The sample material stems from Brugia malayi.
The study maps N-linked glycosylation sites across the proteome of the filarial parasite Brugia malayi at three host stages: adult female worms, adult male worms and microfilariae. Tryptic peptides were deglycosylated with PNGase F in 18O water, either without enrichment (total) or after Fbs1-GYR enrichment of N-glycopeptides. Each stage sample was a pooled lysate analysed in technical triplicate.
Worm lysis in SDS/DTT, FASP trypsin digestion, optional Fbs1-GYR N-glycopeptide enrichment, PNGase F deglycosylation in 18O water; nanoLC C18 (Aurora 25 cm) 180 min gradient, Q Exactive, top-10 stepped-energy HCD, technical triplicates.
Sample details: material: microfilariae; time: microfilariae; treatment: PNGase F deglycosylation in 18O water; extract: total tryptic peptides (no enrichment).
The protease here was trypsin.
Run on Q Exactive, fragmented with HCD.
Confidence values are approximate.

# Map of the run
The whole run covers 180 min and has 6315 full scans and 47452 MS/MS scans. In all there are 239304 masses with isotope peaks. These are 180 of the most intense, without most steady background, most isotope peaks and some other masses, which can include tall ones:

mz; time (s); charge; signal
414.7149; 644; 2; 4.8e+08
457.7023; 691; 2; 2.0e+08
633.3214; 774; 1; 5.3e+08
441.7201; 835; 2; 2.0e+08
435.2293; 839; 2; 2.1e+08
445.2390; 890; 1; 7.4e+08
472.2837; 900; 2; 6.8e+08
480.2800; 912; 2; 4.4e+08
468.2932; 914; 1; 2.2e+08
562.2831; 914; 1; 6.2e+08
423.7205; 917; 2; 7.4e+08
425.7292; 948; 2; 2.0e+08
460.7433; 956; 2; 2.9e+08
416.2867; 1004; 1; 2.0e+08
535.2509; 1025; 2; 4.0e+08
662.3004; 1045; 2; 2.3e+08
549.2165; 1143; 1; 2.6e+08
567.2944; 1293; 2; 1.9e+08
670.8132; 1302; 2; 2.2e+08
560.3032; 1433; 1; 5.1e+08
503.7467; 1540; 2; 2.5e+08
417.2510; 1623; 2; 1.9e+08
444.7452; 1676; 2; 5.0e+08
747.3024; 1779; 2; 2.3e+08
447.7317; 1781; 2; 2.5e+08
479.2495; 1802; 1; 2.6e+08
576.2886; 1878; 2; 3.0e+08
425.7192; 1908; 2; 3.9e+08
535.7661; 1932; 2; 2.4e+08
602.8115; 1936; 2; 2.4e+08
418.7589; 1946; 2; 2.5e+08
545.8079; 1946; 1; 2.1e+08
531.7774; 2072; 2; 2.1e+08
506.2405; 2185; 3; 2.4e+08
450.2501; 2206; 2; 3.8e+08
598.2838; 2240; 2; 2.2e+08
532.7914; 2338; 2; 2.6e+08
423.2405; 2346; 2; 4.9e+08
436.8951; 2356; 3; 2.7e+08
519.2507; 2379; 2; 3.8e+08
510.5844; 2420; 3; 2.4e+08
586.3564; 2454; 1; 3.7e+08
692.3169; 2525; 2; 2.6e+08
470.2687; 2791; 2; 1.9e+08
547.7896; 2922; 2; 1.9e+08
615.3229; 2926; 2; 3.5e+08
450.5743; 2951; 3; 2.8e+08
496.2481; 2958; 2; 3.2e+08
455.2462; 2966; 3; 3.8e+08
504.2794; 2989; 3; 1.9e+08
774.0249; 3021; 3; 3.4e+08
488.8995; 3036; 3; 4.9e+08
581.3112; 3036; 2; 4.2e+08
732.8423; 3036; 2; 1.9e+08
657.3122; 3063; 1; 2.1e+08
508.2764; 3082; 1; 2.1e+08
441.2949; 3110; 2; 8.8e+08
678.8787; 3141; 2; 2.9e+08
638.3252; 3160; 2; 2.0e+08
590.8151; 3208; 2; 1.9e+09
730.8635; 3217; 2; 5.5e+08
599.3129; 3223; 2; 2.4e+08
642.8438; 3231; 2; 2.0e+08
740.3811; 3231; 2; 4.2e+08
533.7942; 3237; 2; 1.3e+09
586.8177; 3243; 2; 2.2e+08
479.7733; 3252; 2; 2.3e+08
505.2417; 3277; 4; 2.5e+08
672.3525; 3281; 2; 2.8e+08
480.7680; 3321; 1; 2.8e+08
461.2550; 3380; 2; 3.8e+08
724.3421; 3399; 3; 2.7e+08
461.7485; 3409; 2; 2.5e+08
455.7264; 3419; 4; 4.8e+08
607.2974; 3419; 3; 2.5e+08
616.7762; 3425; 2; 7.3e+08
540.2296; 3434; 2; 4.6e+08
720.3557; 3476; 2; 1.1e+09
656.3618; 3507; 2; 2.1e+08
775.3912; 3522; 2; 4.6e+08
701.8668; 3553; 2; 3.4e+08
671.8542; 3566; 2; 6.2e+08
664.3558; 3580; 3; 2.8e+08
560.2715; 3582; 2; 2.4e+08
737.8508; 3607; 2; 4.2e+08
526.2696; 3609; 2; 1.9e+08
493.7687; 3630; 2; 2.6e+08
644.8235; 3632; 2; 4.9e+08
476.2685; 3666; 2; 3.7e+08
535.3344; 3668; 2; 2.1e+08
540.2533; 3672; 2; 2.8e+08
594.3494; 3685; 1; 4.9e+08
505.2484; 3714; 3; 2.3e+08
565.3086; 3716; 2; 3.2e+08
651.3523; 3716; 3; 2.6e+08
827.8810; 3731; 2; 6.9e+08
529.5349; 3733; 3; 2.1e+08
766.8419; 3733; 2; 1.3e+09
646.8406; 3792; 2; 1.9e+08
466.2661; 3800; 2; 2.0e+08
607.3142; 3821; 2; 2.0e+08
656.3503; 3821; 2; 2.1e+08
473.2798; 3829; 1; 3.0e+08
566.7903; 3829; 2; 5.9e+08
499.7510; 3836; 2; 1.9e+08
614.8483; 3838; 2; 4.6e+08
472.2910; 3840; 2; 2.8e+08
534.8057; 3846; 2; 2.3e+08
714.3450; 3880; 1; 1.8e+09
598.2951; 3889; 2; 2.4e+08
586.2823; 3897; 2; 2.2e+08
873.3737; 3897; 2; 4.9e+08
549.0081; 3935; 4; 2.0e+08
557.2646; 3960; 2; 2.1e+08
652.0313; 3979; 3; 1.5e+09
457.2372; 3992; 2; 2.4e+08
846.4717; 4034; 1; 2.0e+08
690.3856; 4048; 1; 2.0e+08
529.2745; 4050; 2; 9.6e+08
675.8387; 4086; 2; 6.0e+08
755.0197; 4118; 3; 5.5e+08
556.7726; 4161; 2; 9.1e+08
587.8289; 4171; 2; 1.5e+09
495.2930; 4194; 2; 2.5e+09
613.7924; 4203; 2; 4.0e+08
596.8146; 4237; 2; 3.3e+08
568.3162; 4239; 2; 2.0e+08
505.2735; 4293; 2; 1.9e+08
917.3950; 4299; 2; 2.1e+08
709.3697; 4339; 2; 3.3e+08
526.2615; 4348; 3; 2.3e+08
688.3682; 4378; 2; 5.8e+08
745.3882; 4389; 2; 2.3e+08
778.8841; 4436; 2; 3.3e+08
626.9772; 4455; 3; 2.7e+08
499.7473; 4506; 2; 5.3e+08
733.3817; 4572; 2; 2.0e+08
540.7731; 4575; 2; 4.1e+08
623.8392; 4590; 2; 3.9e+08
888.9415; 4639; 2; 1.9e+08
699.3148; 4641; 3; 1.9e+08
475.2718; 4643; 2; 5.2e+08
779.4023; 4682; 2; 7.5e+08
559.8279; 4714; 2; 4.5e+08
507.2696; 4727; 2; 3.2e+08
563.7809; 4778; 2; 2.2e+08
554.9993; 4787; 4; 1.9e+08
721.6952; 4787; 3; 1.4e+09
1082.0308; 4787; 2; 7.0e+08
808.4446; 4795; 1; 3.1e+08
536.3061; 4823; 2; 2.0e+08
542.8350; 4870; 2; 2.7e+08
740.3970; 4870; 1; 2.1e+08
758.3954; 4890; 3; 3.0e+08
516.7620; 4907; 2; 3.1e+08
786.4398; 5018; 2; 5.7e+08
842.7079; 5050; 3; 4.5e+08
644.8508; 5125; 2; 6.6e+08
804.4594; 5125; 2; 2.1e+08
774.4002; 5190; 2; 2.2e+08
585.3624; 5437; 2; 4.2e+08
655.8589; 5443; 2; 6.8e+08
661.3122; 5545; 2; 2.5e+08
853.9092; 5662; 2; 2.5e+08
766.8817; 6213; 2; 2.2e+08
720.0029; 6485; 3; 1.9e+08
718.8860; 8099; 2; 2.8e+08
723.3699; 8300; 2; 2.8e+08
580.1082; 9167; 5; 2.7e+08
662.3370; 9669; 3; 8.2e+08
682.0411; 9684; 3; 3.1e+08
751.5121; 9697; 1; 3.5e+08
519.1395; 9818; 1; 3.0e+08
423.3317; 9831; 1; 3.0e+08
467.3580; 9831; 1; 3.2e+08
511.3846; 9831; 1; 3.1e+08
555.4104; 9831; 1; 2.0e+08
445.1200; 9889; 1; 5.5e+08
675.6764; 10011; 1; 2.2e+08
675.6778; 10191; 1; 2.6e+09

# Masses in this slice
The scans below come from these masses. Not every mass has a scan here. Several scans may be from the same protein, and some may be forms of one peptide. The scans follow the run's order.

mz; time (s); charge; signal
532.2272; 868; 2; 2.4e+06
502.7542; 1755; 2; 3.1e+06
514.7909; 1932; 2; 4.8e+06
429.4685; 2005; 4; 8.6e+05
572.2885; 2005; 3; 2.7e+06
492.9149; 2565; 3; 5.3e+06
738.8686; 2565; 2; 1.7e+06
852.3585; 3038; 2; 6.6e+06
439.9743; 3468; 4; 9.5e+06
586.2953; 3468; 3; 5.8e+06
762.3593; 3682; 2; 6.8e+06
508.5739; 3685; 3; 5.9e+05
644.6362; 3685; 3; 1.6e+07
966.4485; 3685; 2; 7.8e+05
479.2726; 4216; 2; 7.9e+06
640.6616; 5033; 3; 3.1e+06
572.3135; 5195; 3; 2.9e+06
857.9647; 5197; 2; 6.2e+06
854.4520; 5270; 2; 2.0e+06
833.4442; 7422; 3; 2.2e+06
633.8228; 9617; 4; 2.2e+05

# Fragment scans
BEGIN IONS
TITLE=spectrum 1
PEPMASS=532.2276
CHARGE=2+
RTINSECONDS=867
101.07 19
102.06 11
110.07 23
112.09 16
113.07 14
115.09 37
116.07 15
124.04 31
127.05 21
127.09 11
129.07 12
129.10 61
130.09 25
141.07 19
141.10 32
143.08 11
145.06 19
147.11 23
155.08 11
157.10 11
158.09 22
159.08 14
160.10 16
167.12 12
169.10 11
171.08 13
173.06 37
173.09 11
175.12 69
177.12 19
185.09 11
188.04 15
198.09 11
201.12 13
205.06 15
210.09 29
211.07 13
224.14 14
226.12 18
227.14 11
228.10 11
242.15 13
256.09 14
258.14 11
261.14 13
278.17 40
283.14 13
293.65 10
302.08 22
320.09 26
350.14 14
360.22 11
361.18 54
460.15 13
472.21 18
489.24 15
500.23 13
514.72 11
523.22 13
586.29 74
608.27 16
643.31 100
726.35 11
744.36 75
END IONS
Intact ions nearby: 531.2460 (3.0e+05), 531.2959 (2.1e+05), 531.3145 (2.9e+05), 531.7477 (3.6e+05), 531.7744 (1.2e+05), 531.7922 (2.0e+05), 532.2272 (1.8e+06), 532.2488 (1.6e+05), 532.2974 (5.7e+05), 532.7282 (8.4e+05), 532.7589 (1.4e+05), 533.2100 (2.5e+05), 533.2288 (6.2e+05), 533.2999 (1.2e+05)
Assigned peaks: 175.12 -> y1 +R, 361.18 -> y3 +GE, 489.24 -> y4 +Q, 586.29 -> y5 +P, 293.65 -> y5^2+, 643.31 -> y6 +G, 744.36 -> y7 +T, 173.06 -> b2 +N(deam)G, 320.09 -> b3 +M(ox), 158.09 -> y1-17, 472.21 -> y4-17, 726.35 -> y7-18, 256.09 -> b3-64, 302.08 -> b3-18, 460.15 -> b5-18, 145.06 -> a2, 500.23 -> parent-64^2+, 523.22 -> parent-18^2+, 127.09 -> int(GP-28), 141.07 -> int(TG-18), 155.08 -> int(GP), 159.08 -> int(TG), 205.06 -> int(GM(ox)), 226.12 -> int(PQ), 283.14 -> int(GPQ), 101.07 -> Imm-Q, 102.06 -> Imm-E, 112.09 -> Imm-R-17
First choice: N(deam)GM(ox)TGPQGER
Estimated confidence: 0.99
Protein: BMA-DPY-10 (bma-dpy-10, A0A1I9GDD2)

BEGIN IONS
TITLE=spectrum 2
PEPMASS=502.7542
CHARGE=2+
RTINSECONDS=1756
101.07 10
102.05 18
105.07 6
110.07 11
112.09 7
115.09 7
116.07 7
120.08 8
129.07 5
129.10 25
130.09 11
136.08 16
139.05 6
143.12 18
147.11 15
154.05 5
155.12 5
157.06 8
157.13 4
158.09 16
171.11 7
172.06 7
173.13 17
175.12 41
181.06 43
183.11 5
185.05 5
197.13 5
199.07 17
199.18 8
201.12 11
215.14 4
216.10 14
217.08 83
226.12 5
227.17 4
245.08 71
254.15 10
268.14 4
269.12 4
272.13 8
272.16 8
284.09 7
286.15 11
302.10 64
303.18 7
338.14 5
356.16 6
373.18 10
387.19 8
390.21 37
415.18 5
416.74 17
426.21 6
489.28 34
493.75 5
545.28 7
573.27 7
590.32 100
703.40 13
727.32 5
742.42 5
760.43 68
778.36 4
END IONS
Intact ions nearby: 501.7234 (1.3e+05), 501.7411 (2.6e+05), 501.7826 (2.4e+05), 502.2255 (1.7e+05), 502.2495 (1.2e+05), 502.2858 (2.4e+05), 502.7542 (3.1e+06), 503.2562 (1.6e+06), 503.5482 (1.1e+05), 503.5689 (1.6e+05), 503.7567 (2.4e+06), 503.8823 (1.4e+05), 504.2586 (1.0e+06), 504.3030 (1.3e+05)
Assigned peaks: 175.12 -> y1 +R, 303.18 -> y2 +Q, 390.21 -> y3 +S, 489.28 -> y4 +V, 590.32 -> y5 +T, 703.40 -> y6 +L, 760.43 -> y7 +G, 245.08 -> b2 +DE, 302.10 -> b3 +G, 415.18 -> b4 +L, 158.09 -> y1-17, 286.15 -> y2-17, 373.18 -> y3-17, 742.42 -> y7-18, 284.09 -> b3-18, 217.08 -> a2, 387.19 -> a4, 493.75 -> parent-18^2+, 143.12 -> int(GL-28), 171.11 -> int(GL), 173.13 -> int(TV-28), 183.11 -> int(TV-18), 197.13 -> int(LT-18), 201.12 -> int(TV), 215.14 -> int(LT), 216.10 -> int(SQ), 254.15 -> int(GLT-18), 272.16 -> int(GLT), 101.07 -> Imm-Q, 102.05 -> Imm-E, 112.09 -> Imm-R-17
First choice: DEGLTVSQR
Estimated confidence: 0.99
Protein: Uncharacterized protein (Bma-gei-15, A0A4E9ER22)

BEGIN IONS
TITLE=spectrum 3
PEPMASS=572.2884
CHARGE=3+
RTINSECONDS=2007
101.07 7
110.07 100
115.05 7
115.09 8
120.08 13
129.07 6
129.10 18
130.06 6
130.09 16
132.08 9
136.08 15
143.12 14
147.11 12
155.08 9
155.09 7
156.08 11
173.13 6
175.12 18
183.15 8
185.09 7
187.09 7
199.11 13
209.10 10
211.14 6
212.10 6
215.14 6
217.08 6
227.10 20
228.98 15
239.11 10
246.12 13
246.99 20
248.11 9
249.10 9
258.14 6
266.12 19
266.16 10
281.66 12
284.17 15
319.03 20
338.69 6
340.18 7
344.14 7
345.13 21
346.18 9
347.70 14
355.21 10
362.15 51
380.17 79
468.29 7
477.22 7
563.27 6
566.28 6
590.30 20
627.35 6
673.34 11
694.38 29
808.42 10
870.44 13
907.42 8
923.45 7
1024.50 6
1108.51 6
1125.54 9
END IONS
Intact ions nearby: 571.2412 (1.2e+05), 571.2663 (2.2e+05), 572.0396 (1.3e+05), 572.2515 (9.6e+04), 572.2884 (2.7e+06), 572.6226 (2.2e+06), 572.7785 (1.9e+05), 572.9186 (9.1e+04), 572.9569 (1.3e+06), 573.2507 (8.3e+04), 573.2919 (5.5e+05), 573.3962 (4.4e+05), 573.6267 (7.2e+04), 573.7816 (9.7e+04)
Assigned peaks: 147.11 -> y1 +K, 284.17 -> y2 +H, 355.21 -> y3 +A, 468.29 -> y4 +I, 694.38 -> y6 +PE, 347.70 -> y6^2+, 808.42 -> y7 +N, 923.45 -> y8 +D, 1024.50 -> y9 +T, 1125.54 -> y10 +T, 266.12 -> b2 +HQ, 380.17 -> b3 +N, 477.22 -> b4 +P, 239.11 -> b4^2+, 590.30 -> b5 +L, 346.18 -> b6^2+ +T, 907.42 -> b8 +TD, 129.10 -> y1-18, 130.09 -> y1-17, 266.16 -> y2-18, 338.69 -> y6-18^2+, 1108.51 -> y10-17, 248.11 -> b2-18, 249.10 -> b2-17, 362.15 -> b3-18, 673.34 -> b6-18, 566.28 -> parent-18^3+, 183.15 -> int(PL-28), 199.11 -> int(PE-28), 209.10 -> int(AH), 211.14 -> int(PL), 212.10 -> int(NP), 215.14 -> int(LT), 217.08 -> int(TD), 227.10 -> int(PE), 340.18 -> int(PEI), 101.07 -> Imm-Q, 110.07 -> Imm-H
First choice: HQNPLTTDNPEIAHK
Estimated confidence: 0.99
Protein: Uncharacterized protein (Bma-gei-15, A0A4E9ER22)

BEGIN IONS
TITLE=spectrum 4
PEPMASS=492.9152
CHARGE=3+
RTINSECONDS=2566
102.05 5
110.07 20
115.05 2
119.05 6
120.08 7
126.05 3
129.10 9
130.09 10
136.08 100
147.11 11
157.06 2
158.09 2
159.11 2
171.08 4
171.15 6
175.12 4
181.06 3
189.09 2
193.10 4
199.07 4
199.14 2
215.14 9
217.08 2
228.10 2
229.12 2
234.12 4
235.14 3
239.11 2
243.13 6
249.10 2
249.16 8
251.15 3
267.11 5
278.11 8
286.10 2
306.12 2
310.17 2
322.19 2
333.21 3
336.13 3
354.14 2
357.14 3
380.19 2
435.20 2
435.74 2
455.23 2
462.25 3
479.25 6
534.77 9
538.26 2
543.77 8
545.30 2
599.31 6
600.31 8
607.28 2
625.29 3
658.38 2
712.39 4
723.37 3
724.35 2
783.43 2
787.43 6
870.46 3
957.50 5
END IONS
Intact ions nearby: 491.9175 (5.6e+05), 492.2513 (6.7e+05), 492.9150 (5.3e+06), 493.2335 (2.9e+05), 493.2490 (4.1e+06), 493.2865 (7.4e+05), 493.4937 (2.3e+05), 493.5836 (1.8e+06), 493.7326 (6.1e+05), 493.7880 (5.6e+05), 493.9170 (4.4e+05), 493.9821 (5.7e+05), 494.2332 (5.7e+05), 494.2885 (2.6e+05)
Assigned peaks: 147.11 -> y1 +K, 333.21 -> y3 +SV, 462.25 -> y4 +E, 599.31 -> y5 +H, 712.39 -> y6 +L, 783.43 -> y7 +A, 870.46 -> y8 +S, 435.74 -> y8^2+, 957.50 -> y9 +S, 479.25 -> y9^2+, 543.77 -> y10^2+ +E, 600.31 -> y11^2+ +I, 115.05 -> b2 +GG, 278.11 -> b3 +Y, 129.10 -> y1-18, 130.09 -> y1-17, 534.77 -> y10-18^2+, 189.09 -> int(ES-28), 199.07 -> int(ES-18), 215.14 -> int(IE-28), 217.08 -> int(ES), 239.11 -> int(HE-28), 243.13 -> int(IE), 249.10 -> int(HE-18), 251.15 -> int(LH), 267.11 -> int(HE), 322.19 -> int(ALH), 336.13 -> int(HES-18), 354.14 -> int(HES), 380.19 -> int(LHE), 102.05 -> Imm-E, 110.07 -> Imm-H, 136.08 -> Imm-Y
First choice: GGYIESSALHESVK
Estimated confidence: 0.99
Protein: Uncharacterized protein (Bma-gei-15, A0A4E9ER22)

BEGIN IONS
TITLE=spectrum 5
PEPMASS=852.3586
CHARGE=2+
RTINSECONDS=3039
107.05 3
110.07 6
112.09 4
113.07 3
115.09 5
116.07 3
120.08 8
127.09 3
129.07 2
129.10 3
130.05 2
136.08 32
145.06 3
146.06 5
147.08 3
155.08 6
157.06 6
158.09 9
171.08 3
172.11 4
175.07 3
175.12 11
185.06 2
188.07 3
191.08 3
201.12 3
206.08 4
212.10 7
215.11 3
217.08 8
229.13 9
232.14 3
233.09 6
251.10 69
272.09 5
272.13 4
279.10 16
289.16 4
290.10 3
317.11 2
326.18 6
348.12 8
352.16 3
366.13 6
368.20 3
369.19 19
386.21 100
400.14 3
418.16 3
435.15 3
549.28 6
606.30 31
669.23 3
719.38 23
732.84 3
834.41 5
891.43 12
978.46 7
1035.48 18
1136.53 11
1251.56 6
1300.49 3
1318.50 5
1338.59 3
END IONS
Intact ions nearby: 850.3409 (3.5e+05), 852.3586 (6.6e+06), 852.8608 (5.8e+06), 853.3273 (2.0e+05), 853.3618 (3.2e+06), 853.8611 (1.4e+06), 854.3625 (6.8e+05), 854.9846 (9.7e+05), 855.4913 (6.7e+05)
Assigned peaks: 175.12 -> y1 +R, 232.14 -> y2 +G, 289.16 -> y3 +G, 386.21 -> y4 +P, 549.28 -> y5 +Y, 606.30 -> y6 +G, 719.38 -> y7 +I, 834.41 -> y8 +D, 891.43 -> y9 +G, 978.46 -> y10 +S, 1035.48 -> y11 +G, 1136.53 -> y12 +T, 1251.56 -> y13 +D, 1338.59 -> y14 +S, 279.10 -> b2 +DY, 366.13 -> b3 +S, 669.23 -> b6 +SDT, 1318.50 -> b13, 158.09 -> y1-17, 215.11 -> y2-17, 272.13 -> y3-17, 368.20 -> y4-18, 369.19 -> y4-17, 348.12 -> b3-18, 435.15 -> b4-18, 1300.49 -> b13-18, 251.10 -> a2, 127.09 -> int(PG-28), 145.06 -> int(GS), 147.08 -> int(SS-28), 155.08 -> int(PG), 157.06 -> int(SS-18), 175.07 -> int(SS), 212.10 -> int(PGG), 217.08 -> int(DT), 272.09 -> int(SSD-18), 290.10 -> int(SSD), 317.11 -> int(GSGD), 112.09 -> Imm-R-17, 136.08 -> Imm-Y
First choice: DYSSDTGSGDIGYPGGR
Estimated confidence: 0.99
Protein: Uncharacterized protein (Bma-gei-15, A0A4E9ER22)

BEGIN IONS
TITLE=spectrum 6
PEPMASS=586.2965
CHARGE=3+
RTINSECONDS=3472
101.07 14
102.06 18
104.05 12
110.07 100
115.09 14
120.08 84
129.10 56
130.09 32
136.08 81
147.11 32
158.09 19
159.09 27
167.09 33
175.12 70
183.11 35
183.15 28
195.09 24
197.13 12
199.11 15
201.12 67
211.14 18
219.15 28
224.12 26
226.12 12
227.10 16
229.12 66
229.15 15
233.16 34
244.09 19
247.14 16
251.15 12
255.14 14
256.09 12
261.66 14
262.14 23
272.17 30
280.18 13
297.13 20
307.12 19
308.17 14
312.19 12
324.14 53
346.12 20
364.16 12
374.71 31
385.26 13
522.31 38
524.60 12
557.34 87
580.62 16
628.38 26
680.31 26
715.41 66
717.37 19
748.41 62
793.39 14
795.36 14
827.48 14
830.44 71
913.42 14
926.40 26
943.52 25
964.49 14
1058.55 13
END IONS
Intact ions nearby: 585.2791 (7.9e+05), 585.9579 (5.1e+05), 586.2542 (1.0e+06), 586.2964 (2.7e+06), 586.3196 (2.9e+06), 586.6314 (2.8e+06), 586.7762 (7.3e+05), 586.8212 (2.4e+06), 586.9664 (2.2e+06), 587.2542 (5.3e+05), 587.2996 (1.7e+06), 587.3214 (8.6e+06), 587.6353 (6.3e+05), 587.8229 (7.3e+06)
Assigned peaks: 175.12 -> y1 +R, 272.17 -> y2 +P, 385.26 -> y3 +L, 522.31 -> y4 +H, 261.66 -> y4^2+, 748.41 -> y6 +PE, 374.71 -> y6^2+, 964.49 -> y8 +TD, 717.37 -> y13^2+, 324.14 -> b2 +WH, 158.09 -> y1-17, 255.14 -> y2-17, 580.62 -> parent-17^3+, 244.09 -> int(GGE), 364.16 -> int(PEH), 102.06 -> Imm-E, 110.07 -> Imm-H, 159.09 -> Imm-W
First choice: WHGGEIITDPEHLPR
Estimated confidence: 0.99
Protein: Uncharacterized protein (Bma-gei-15, A0A4E9ER22)

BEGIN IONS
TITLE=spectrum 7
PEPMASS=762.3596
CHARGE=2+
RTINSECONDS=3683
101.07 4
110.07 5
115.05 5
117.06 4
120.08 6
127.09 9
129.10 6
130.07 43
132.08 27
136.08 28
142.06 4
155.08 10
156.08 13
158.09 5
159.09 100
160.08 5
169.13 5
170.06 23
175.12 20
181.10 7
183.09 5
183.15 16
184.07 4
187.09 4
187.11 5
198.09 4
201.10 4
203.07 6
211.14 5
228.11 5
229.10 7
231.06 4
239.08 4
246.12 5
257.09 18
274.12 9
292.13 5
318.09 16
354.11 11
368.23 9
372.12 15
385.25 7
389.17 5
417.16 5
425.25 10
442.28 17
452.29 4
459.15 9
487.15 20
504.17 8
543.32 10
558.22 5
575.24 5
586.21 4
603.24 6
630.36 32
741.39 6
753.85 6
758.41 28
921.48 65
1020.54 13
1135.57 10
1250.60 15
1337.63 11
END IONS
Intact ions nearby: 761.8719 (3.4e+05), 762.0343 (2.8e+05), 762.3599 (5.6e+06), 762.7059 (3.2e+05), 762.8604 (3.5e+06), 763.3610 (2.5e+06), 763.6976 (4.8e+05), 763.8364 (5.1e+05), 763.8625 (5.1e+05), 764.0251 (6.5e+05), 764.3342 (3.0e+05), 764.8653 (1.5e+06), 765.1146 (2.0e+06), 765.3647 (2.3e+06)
Assigned peaks: 175.12 -> y1 +R, 385.25 -> y3 +PI, 442.28 -> y4 +G, 543.32 -> y5 +T, 630.36 -> y6 +S, 758.41 -> y7 +Q, 921.48 -> y8 +Y, 1020.54 -> y9 +V, 1135.57 -> y10 +D, 1250.60 -> y11 +D, 1337.63 -> y12 +S, 274.12 -> b2 +WS, 504.17 -> b4 +DD, 603.24 -> b5 +V, 158.09 -> y1-17, 368.23 -> y3-17, 425.25 -> y4-17, 741.39 -> y7-17, 246.12 -> a2, 575.24 -> a5, 753.85 -> parent-17^2+, 127.09 -> int(GP-28), 155.08 -> int(GP), 183.15 -> int(PI-28), 203.07 -> int(SD), 211.14 -> int(PI), 231.06 -> int(DD), 292.13 -> int(YQ), 318.09 -> int(SDD), 417.16 -> int(SDDV), 101.07 -> Imm-Q, 136.08 -> Imm-Y, 159.09 -> Imm-W
First choice: WSDDVYQSTGPIR
Estimated confidence: 0.99
Protein: Uncharacterized protein (Bma-gei-15, A0A4E9ER22)

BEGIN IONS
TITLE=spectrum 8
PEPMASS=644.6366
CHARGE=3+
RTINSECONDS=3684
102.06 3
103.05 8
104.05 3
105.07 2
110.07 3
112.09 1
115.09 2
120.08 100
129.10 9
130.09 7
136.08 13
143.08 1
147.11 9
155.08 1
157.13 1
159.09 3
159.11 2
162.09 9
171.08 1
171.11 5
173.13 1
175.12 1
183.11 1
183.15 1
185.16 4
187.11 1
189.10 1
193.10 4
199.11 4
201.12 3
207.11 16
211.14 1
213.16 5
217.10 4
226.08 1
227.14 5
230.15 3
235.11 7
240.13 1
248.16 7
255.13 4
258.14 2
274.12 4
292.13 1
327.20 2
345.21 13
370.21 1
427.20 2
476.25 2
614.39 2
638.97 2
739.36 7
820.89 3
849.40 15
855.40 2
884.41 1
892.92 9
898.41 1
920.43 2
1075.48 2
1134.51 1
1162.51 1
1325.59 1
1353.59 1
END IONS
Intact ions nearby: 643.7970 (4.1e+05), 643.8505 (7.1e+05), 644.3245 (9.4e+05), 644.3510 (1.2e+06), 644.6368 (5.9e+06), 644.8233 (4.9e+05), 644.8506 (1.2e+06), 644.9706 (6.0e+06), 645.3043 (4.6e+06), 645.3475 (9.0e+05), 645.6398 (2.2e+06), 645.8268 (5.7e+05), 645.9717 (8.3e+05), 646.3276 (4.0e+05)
Assigned peaks: 147.11 -> y1 +K, 248.16 -> y2 +T, 345.21 -> y3 +P, 476.25 -> y4 +M, 739.36 -> y14^2+, 820.89 -> y15^2+ +Y, 849.40 -> y16^2+ +G, 892.92 -> y17^2+ +S, 235.11 -> b2 +FS, 292.13 -> b3 +G, 129.10 -> y1-18, 130.09 -> y1-17, 230.15 -> y2-18, 327.20 -> y3-18, 217.10 -> b2-18, 274.12 -> b3-18, 207.11 -> a2, 638.97 -> parent-17^3+, 155.08 -> int(PG), 171.11 -> int(PT-28), 199.11 -> int(PT), 102.06 -> Imm-E, 104.05 -> Imm-M, 112.09 -> Imm-R-17, 120.08 -> Imm-F, 136.08 -> Imm-Y
First choice: FSGYGDRPGSGVEFMPTK
Estimated confidence: 0.90
Protein: Uncharacterized protein (Bma-gei-15, A0A4E9ER22)

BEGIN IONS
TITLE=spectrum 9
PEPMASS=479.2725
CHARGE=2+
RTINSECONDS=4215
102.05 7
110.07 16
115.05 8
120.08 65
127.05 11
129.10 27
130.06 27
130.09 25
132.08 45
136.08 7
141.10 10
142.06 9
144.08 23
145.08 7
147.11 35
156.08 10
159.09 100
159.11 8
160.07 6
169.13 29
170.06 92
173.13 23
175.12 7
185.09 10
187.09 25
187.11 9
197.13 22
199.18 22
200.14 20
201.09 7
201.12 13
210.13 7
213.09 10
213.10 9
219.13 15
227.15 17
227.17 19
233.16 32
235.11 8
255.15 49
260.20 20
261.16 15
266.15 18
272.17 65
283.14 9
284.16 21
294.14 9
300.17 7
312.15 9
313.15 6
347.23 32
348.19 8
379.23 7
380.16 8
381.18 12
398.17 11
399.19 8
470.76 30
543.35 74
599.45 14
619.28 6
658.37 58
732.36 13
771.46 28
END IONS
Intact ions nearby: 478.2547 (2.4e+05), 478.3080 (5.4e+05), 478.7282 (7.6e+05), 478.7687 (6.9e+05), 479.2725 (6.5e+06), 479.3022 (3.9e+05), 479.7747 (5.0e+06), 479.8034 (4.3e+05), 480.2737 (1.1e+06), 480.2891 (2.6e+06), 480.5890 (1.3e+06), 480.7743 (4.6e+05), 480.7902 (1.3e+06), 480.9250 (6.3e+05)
Assigned peaks: 147.11 -> y1 +K, 260.20 -> y2 +L, 347.23 -> y3 +S, 543.35 -> y5 +PV, 272.17 -> y5^2+, 658.37 -> y6 +D, 771.46 -> y7 +I, 300.17 -> b2 +WI, 129.10 -> y1-18, 130.09 -> y1-17, 470.76 -> parent-17^2+, 266.15 -> int(PVS-18), 284.16 -> int(PVS), 312.15 -> int(DPV), 399.19 -> int(DPVS), 159.09 -> Imm-W
First choice: WIDPVSLK
Estimated confidence: 0.99
Protein: Endoribonuclease (Bma-endu-1, A0A4E9F1E2)

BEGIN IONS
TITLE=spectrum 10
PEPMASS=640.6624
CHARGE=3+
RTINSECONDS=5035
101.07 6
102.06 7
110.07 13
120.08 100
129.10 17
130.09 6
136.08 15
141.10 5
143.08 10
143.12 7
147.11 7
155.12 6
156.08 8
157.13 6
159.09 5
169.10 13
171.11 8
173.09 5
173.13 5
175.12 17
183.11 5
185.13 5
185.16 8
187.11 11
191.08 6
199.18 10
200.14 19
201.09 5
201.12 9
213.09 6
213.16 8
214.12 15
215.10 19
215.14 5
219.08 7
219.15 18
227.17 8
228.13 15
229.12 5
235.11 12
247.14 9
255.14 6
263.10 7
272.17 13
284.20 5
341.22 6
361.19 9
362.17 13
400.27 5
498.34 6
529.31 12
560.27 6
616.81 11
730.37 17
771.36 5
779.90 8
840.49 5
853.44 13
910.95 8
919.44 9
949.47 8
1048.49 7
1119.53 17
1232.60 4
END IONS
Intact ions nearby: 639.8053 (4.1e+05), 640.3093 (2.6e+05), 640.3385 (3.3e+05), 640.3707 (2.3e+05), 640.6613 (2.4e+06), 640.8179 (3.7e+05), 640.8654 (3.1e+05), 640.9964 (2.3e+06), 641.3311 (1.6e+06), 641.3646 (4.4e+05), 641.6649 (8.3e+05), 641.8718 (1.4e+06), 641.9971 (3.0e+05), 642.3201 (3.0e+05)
Assigned peaks: 175.12 -> y1 +R, 272.17 -> y2 +P, 400.27 -> y3 +K, 529.31 -> y4 +E, 919.44 -> y8, 1048.49 -> y9 +E, 1119.53 -> y10 +A, 560.27 -> y10^2+, 1232.60 -> y11 +I, 616.81 -> y11^2+, 730.37 -> y13^2+ +NL, 779.90 -> y14^2+ +V, 853.44 -> y15^2+ +F, 910.95 -> y16^2+ +D, 215.10 -> b2 +VD, 362.17 -> b3 +F, 255.14 -> y2-17, 187.11 -> a2, 157.13 -> int(IA-28), 173.09 -> int(AE-28), 185.13 -> int(IA), 199.18 -> int(LI-28), 200.14 -> int(NL-28), 201.09 -> int(AE), 214.12 -> int(VN), 219.15 -> int(FV-28), 227.17 -> int(LI), 228.13 -> int(NL), 235.11 -> int(DF-28), 247.14 -> int(FV), 263.10 -> int(DF), 341.22 -> int(NLI), 361.19 -> int(FVN), 102.06 -> Imm-E, 120.08 -> Imm-F
First choice: VDFVNLIAESSTDEKPR
Estimated confidence: 0.99
Protein: S1 RNA binding domain containing protein (Bma-let-716, A0A4E9F2K4)

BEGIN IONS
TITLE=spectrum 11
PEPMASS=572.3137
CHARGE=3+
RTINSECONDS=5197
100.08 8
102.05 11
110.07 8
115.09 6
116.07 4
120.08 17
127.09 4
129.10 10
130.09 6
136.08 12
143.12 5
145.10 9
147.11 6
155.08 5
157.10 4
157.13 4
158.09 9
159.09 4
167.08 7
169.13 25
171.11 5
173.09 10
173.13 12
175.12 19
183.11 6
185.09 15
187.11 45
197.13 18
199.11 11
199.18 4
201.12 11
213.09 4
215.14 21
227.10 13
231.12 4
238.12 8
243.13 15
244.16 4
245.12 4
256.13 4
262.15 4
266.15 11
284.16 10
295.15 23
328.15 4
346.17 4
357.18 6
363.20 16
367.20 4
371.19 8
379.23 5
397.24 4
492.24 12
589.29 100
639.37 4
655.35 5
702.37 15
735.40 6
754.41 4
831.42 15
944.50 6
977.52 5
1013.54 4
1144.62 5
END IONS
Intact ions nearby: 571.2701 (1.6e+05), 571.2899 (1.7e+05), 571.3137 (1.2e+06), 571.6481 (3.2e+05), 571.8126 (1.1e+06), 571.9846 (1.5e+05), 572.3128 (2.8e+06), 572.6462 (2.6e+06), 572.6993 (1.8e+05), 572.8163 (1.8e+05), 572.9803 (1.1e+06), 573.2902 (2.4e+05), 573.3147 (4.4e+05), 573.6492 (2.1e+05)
Assigned peaks: 175.12 -> y1 +R, 262.15 -> y2 +S, 363.20 -> y3 +T, 492.24 -> y4 +E, 589.29 -> y5 +P, 295.15 -> y5^2+, 702.37 -> y6 +I, 831.42 -> y7 +E, 944.50 -> y8 +L, 1144.62 -> y10 +SI, 173.09 -> b2 +AT, 1013.54 -> b10, 158.09 -> y1-17, 245.12 -> y2-17, 346.17 -> y3-17, 155.08 -> b2-18, 256.13 -> b3-18, 357.18 -> b4-18, 145.10 -> a2, 266.15 -> int(PVS-18), 284.16 -> int(PVS), 328.15 -> int(PET), 397.24 -> int(PVSI), 639.37 -> int(PVSILE), 102.05 -> Imm-E
First choice: ATTTPVSILEIPETSR
Estimated confidence: 0.99
Protein: Uncharacterized protein (Bma-gei-15, A0A4E9ER22)

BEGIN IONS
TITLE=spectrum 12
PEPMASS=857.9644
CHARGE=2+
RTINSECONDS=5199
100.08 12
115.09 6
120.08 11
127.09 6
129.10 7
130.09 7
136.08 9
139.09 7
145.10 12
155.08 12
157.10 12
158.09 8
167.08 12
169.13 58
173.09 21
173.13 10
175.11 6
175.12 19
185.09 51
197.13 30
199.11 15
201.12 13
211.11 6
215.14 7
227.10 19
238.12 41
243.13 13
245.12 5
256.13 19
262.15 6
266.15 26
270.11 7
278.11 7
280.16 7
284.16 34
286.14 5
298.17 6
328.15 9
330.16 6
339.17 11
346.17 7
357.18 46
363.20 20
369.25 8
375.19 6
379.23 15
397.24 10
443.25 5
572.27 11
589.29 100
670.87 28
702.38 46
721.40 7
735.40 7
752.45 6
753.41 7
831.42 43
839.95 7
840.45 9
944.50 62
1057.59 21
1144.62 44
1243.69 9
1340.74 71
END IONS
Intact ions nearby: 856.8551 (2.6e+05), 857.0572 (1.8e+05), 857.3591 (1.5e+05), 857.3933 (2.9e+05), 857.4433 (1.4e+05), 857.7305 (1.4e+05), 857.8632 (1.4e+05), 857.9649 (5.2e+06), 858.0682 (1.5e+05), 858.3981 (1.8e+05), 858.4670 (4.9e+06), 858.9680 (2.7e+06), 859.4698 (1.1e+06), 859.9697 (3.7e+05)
Same neutral mass as scan 11, at another charge and at about the same time. Shared peaks include scan 11's y1, y2, y3, y5, y6, y7, y8 and y10.
Assigned peaks: 175.12 -> y1 +R, 262.15 -> y2 +S, 363.20 -> y3 +T, 589.29 -> y5 +PE, 702.38 -> y6 +I, 831.42 -> y7 +E, 944.50 -> y8 +L, 1057.59 -> y9 +I, 1144.62 -> y10 +S, 1243.69 -> y11 +V, 1340.74 -> y12 +P, 670.87 -> y12^2+, 721.40 -> y13^2+ +T, 173.09 -> b2 +AT, 375.19 -> b4 +TT, 158.09 -> y1-17, 245.12 -> y2-17, 346.17 -> y3-17, 572.27 -> y5-17, 155.08 -> b2-18, 256.13 -> b3-18, 357.18 -> b4-18, 753.41 -> b8-18, 145.10 -> a2, 169.13 -> int(PV-28), 173.13 -> int(SI-28), 197.13 -> int(PV), 199.11 -> int(TP), 201.12 -> int(SI), 215.14 -> int(LE-28), 227.10 -> int(PE), 243.13 -> int(LE), 266.15 -> int(PVS-18), 280.16 -> int(TPV-18), 284.16 -> int(PVS), 298.17 -> int(TPV), 328.15 -> int(PET), 397.24 -> int(PVSI), 443.25 -> int(SILE)
First choice: ATTTPVSILEIPETSR
Estimated confidence: 0.99
Protein: Uncharacterized protein (Bma-gei-15, A0A4E9ER22)

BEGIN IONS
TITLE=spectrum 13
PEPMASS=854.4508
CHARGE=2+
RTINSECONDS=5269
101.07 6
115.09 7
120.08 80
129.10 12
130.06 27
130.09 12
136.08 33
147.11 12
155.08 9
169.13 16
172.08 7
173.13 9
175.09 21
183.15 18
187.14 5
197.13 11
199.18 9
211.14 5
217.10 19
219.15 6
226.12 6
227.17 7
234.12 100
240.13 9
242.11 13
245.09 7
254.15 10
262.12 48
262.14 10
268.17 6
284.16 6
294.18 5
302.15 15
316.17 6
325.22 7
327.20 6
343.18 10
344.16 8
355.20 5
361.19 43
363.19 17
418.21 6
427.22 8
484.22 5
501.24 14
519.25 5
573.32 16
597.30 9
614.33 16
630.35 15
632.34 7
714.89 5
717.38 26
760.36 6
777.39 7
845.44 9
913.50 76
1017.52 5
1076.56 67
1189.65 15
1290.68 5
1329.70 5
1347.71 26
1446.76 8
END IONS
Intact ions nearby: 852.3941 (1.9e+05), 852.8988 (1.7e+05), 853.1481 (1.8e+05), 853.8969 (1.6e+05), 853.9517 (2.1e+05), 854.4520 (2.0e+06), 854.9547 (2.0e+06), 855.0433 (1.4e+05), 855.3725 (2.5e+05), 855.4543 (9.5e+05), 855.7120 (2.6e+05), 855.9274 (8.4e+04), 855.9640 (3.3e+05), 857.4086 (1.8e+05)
Assigned peaks: 147.11 -> y1 +K, 262.14 -> y2 +D, 363.19 -> y3 +T, 573.32 -> y5 +PL, 630.35 -> y6 +G, 717.38 -> y7 +S, 913.50 -> y9 +PV, 1076.56 -> y10 +Y, 1189.65 -> y11 +I, 1290.68 -> y12 +T, 1347.71 -> y13 +G, 262.12 -> b2 +NF, 361.19 -> b3 +V, 418.21 -> b4 +G, 519.25 -> b5 +T, 632.34 -> b6 +I, 1446.76 -> b14, 129.10 -> y1-18, 130.09 -> y1-17, 1329.70 -> y13-18, 714.89 -> y14-18^2+, 245.09 -> b2-17, 343.18 -> b3-18, 344.16 -> b3-17, 501.24 -> b5-18, 614.33 -> b6-18, 777.39 -> b7-18, 234.12 -> a2, 845.44 -> parent-18^2+, 155.08 -> int(GP), 169.13 -> int(PV-28), 183.15 -> int(PL-28), 197.13 -> int(PV), 211.14 -> int(PL), 242.11 -> int(SGP), 268.17 -> int(GPL), 284.16 -> int(PVS), 355.20 -> int(SGPL), 427.22 -> int(PLTD), 120.08 -> Imm-F, 136.08 -> Imm-Y
First choice: NFVGTIYPVSGPLTDK
Estimated confidence: 0.99
Protein: Endoribonuclease (Bma-endu-1, A0A4E9F1E2)

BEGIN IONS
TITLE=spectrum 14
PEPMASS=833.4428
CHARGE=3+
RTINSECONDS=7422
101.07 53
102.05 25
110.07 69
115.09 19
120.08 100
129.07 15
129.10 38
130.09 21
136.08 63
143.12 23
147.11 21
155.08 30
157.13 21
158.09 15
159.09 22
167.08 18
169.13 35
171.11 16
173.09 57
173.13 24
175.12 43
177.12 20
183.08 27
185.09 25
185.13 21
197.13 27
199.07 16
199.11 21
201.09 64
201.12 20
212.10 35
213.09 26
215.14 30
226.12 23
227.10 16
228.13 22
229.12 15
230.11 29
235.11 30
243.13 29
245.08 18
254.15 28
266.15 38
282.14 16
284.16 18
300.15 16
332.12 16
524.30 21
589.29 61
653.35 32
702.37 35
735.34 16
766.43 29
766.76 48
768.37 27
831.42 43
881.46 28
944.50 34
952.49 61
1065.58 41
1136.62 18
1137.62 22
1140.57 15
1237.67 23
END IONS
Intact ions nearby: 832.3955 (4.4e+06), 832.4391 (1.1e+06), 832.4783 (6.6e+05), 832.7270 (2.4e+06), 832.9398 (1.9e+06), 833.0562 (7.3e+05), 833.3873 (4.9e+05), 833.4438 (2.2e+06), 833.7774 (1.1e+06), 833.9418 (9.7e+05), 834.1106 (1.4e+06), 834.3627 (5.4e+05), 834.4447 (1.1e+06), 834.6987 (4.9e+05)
Against scan 11, the neutral mass is about 783.39 Da heavier. The peaks in common include that scan's y1, y5, y6, y7 and y8.
Assigned peaks: 175.12 -> y1 +R, 589.29 -> y5, 702.37 -> y6 +I, 831.42 -> y7 +E, 944.50 -> y8 +L, 243.13 -> b2 +EL, 158.09 -> y1-17, 1140.57 -> b10-18, 102.05 -> a1, 215.14 -> a2, 266.15 -> int(PVS-18), 282.14 -> int(TTP-18), 284.16 -> int(PVS), 300.15 -> int(TTP), 101.07 -> Imm-Q, 110.07 -> Imm-H, 136.08 -> Imm-Y
First choice: ELIHQYATTTPVSILEIPETSR
Estimated confidence: 0.90
Protein: Uncharacterized protein (Bma-gei-15, A0A4E9ER22)

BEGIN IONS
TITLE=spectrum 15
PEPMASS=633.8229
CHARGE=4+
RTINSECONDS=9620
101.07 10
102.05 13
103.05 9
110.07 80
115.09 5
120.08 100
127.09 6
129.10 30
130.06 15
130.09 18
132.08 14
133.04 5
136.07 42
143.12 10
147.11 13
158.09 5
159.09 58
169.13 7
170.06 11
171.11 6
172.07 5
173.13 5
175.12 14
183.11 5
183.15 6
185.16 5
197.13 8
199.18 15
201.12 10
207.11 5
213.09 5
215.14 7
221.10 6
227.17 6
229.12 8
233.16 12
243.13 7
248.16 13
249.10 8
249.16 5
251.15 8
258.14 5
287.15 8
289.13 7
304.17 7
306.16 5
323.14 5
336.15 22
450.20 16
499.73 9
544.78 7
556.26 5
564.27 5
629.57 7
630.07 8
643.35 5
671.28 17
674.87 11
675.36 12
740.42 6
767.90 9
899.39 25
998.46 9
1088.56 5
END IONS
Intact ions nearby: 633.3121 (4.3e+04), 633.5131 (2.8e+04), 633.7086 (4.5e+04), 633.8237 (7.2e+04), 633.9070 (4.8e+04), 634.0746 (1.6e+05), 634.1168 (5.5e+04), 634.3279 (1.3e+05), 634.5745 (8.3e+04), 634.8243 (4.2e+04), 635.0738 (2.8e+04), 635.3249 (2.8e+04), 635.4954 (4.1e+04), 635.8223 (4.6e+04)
Assigned peaks: 147.11 -> y1 +K, 248.16 -> y2 +T, 740.42 -> y6, 1088.56 -> y9 +YGQ, 544.78 -> y9^2+, 674.87 -> y11^2+ +FI, 767.90 -> y12^2+ +W, 304.17 -> b2 +FR, 556.26 -> b4 +HD, 671.28 -> b5 +D, 336.15 -> b5^2+, 899.39 -> b7 +LD, 450.20 -> b7^2+, 998.46 -> b8 +V, 499.73 -> b8^2+, 129.10 -> y1-18, 130.09 -> y1-17, 287.15 -> b2-17, 199.18 -> int(LL-28), 201.12 -> int(DL-28), 215.14 -> int(LE-28), 227.17 -> int(LL), 229.12 -> int(DL), 243.13 -> int(LE), 251.15 -> int(HL), 323.14 -> int(GQH), 101.07 -> Imm-Q, 102.05 -> Imm-E, 110.07 -> Imm-H, 120.08 -> Imm-F, 136.07 -> Imm-Y, 159.09 -> Imm-W, 675.36 -> y11^2+ iso1
First choice: FRHDDLDVWFIYGQHLLETK
Estimated confidence: 0.99
Protein: S1 RNA binding domain containing protein (Bma-let-716, A0A4E9F2K4)

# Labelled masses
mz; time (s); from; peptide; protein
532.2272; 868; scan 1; N(deam)GM(ox)TGPQGER; bma-dpy-10
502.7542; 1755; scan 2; DEGLTVSQR; Bma-gei-15
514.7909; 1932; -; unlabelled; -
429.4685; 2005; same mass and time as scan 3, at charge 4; HQNPLTTDNPEIAHK; Bma-gei-15
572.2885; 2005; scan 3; HQNPLTTDNPEIAHK; Bma-gei-15
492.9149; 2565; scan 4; GGYIESSALHESVK; Bma-gei-15
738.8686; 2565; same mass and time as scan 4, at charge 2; GGYIESSALHESVK; Bma-gei-15
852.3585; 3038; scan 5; DYSSDTGSGDIGYPGGR; Bma-gei-15
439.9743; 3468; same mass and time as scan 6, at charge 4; WHGGEIITDPEHLPR; Bma-gei-15
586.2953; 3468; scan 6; WHGGEIITDPEHLPR; Bma-gei-15
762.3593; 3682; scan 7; WSDDVYQSTGPIR; Bma-gei-15
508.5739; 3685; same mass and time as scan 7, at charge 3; WSDDVYQSTGPIR; Bma-gei-15
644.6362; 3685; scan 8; FSGYGDRPGSGVEFMPTK; Bma-gei-15
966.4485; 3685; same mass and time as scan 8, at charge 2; FSGYGDRPGSGVEFMPTK; Bma-gei-15
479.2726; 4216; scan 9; WIDPVSLK; Bma-endu-1
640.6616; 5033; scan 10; VDFVNLIAESSTDEKPR; Bma-let-716
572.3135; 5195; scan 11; ATTTPVSILEIPETSR; Bma-gei-15
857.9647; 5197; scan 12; ATTTPVSILEIPETSR; Bma-gei-15
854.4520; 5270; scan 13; NFVGTIYPVSGPLTDK; Bma-endu-1
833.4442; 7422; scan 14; ELIHQYATTTPVSILEIPETSR; Bma-gei-15
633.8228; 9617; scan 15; FRHDDLDVWFIYGQHLLETK; Bma-let-716

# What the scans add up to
- Scans 2, 3, 4, 5, 6, 7, 8, 11, 12 and 14: 9 peptides of Uncharacterized protein (Bma-gei-15, A0A4E9ER22). These scans cover residues 89-101, 205-237, 378-408, 428-449, 487-495 and 500-514 of its 553 residues.
- Scans 9 and 13: 2 peptides of Endoribonuclease (Bma-endu-1, A0A4E9F1E2). These scans cover residues 82-89 and 288-303 of its 310 residues.
- Scans 10 and 15: 2 peptides of S1 RNA binding domain containing protein (Bma-let-716, A0A4E9F2K4). These scans cover residues 1375-1391 and 1643-1662 of its 1795 residues.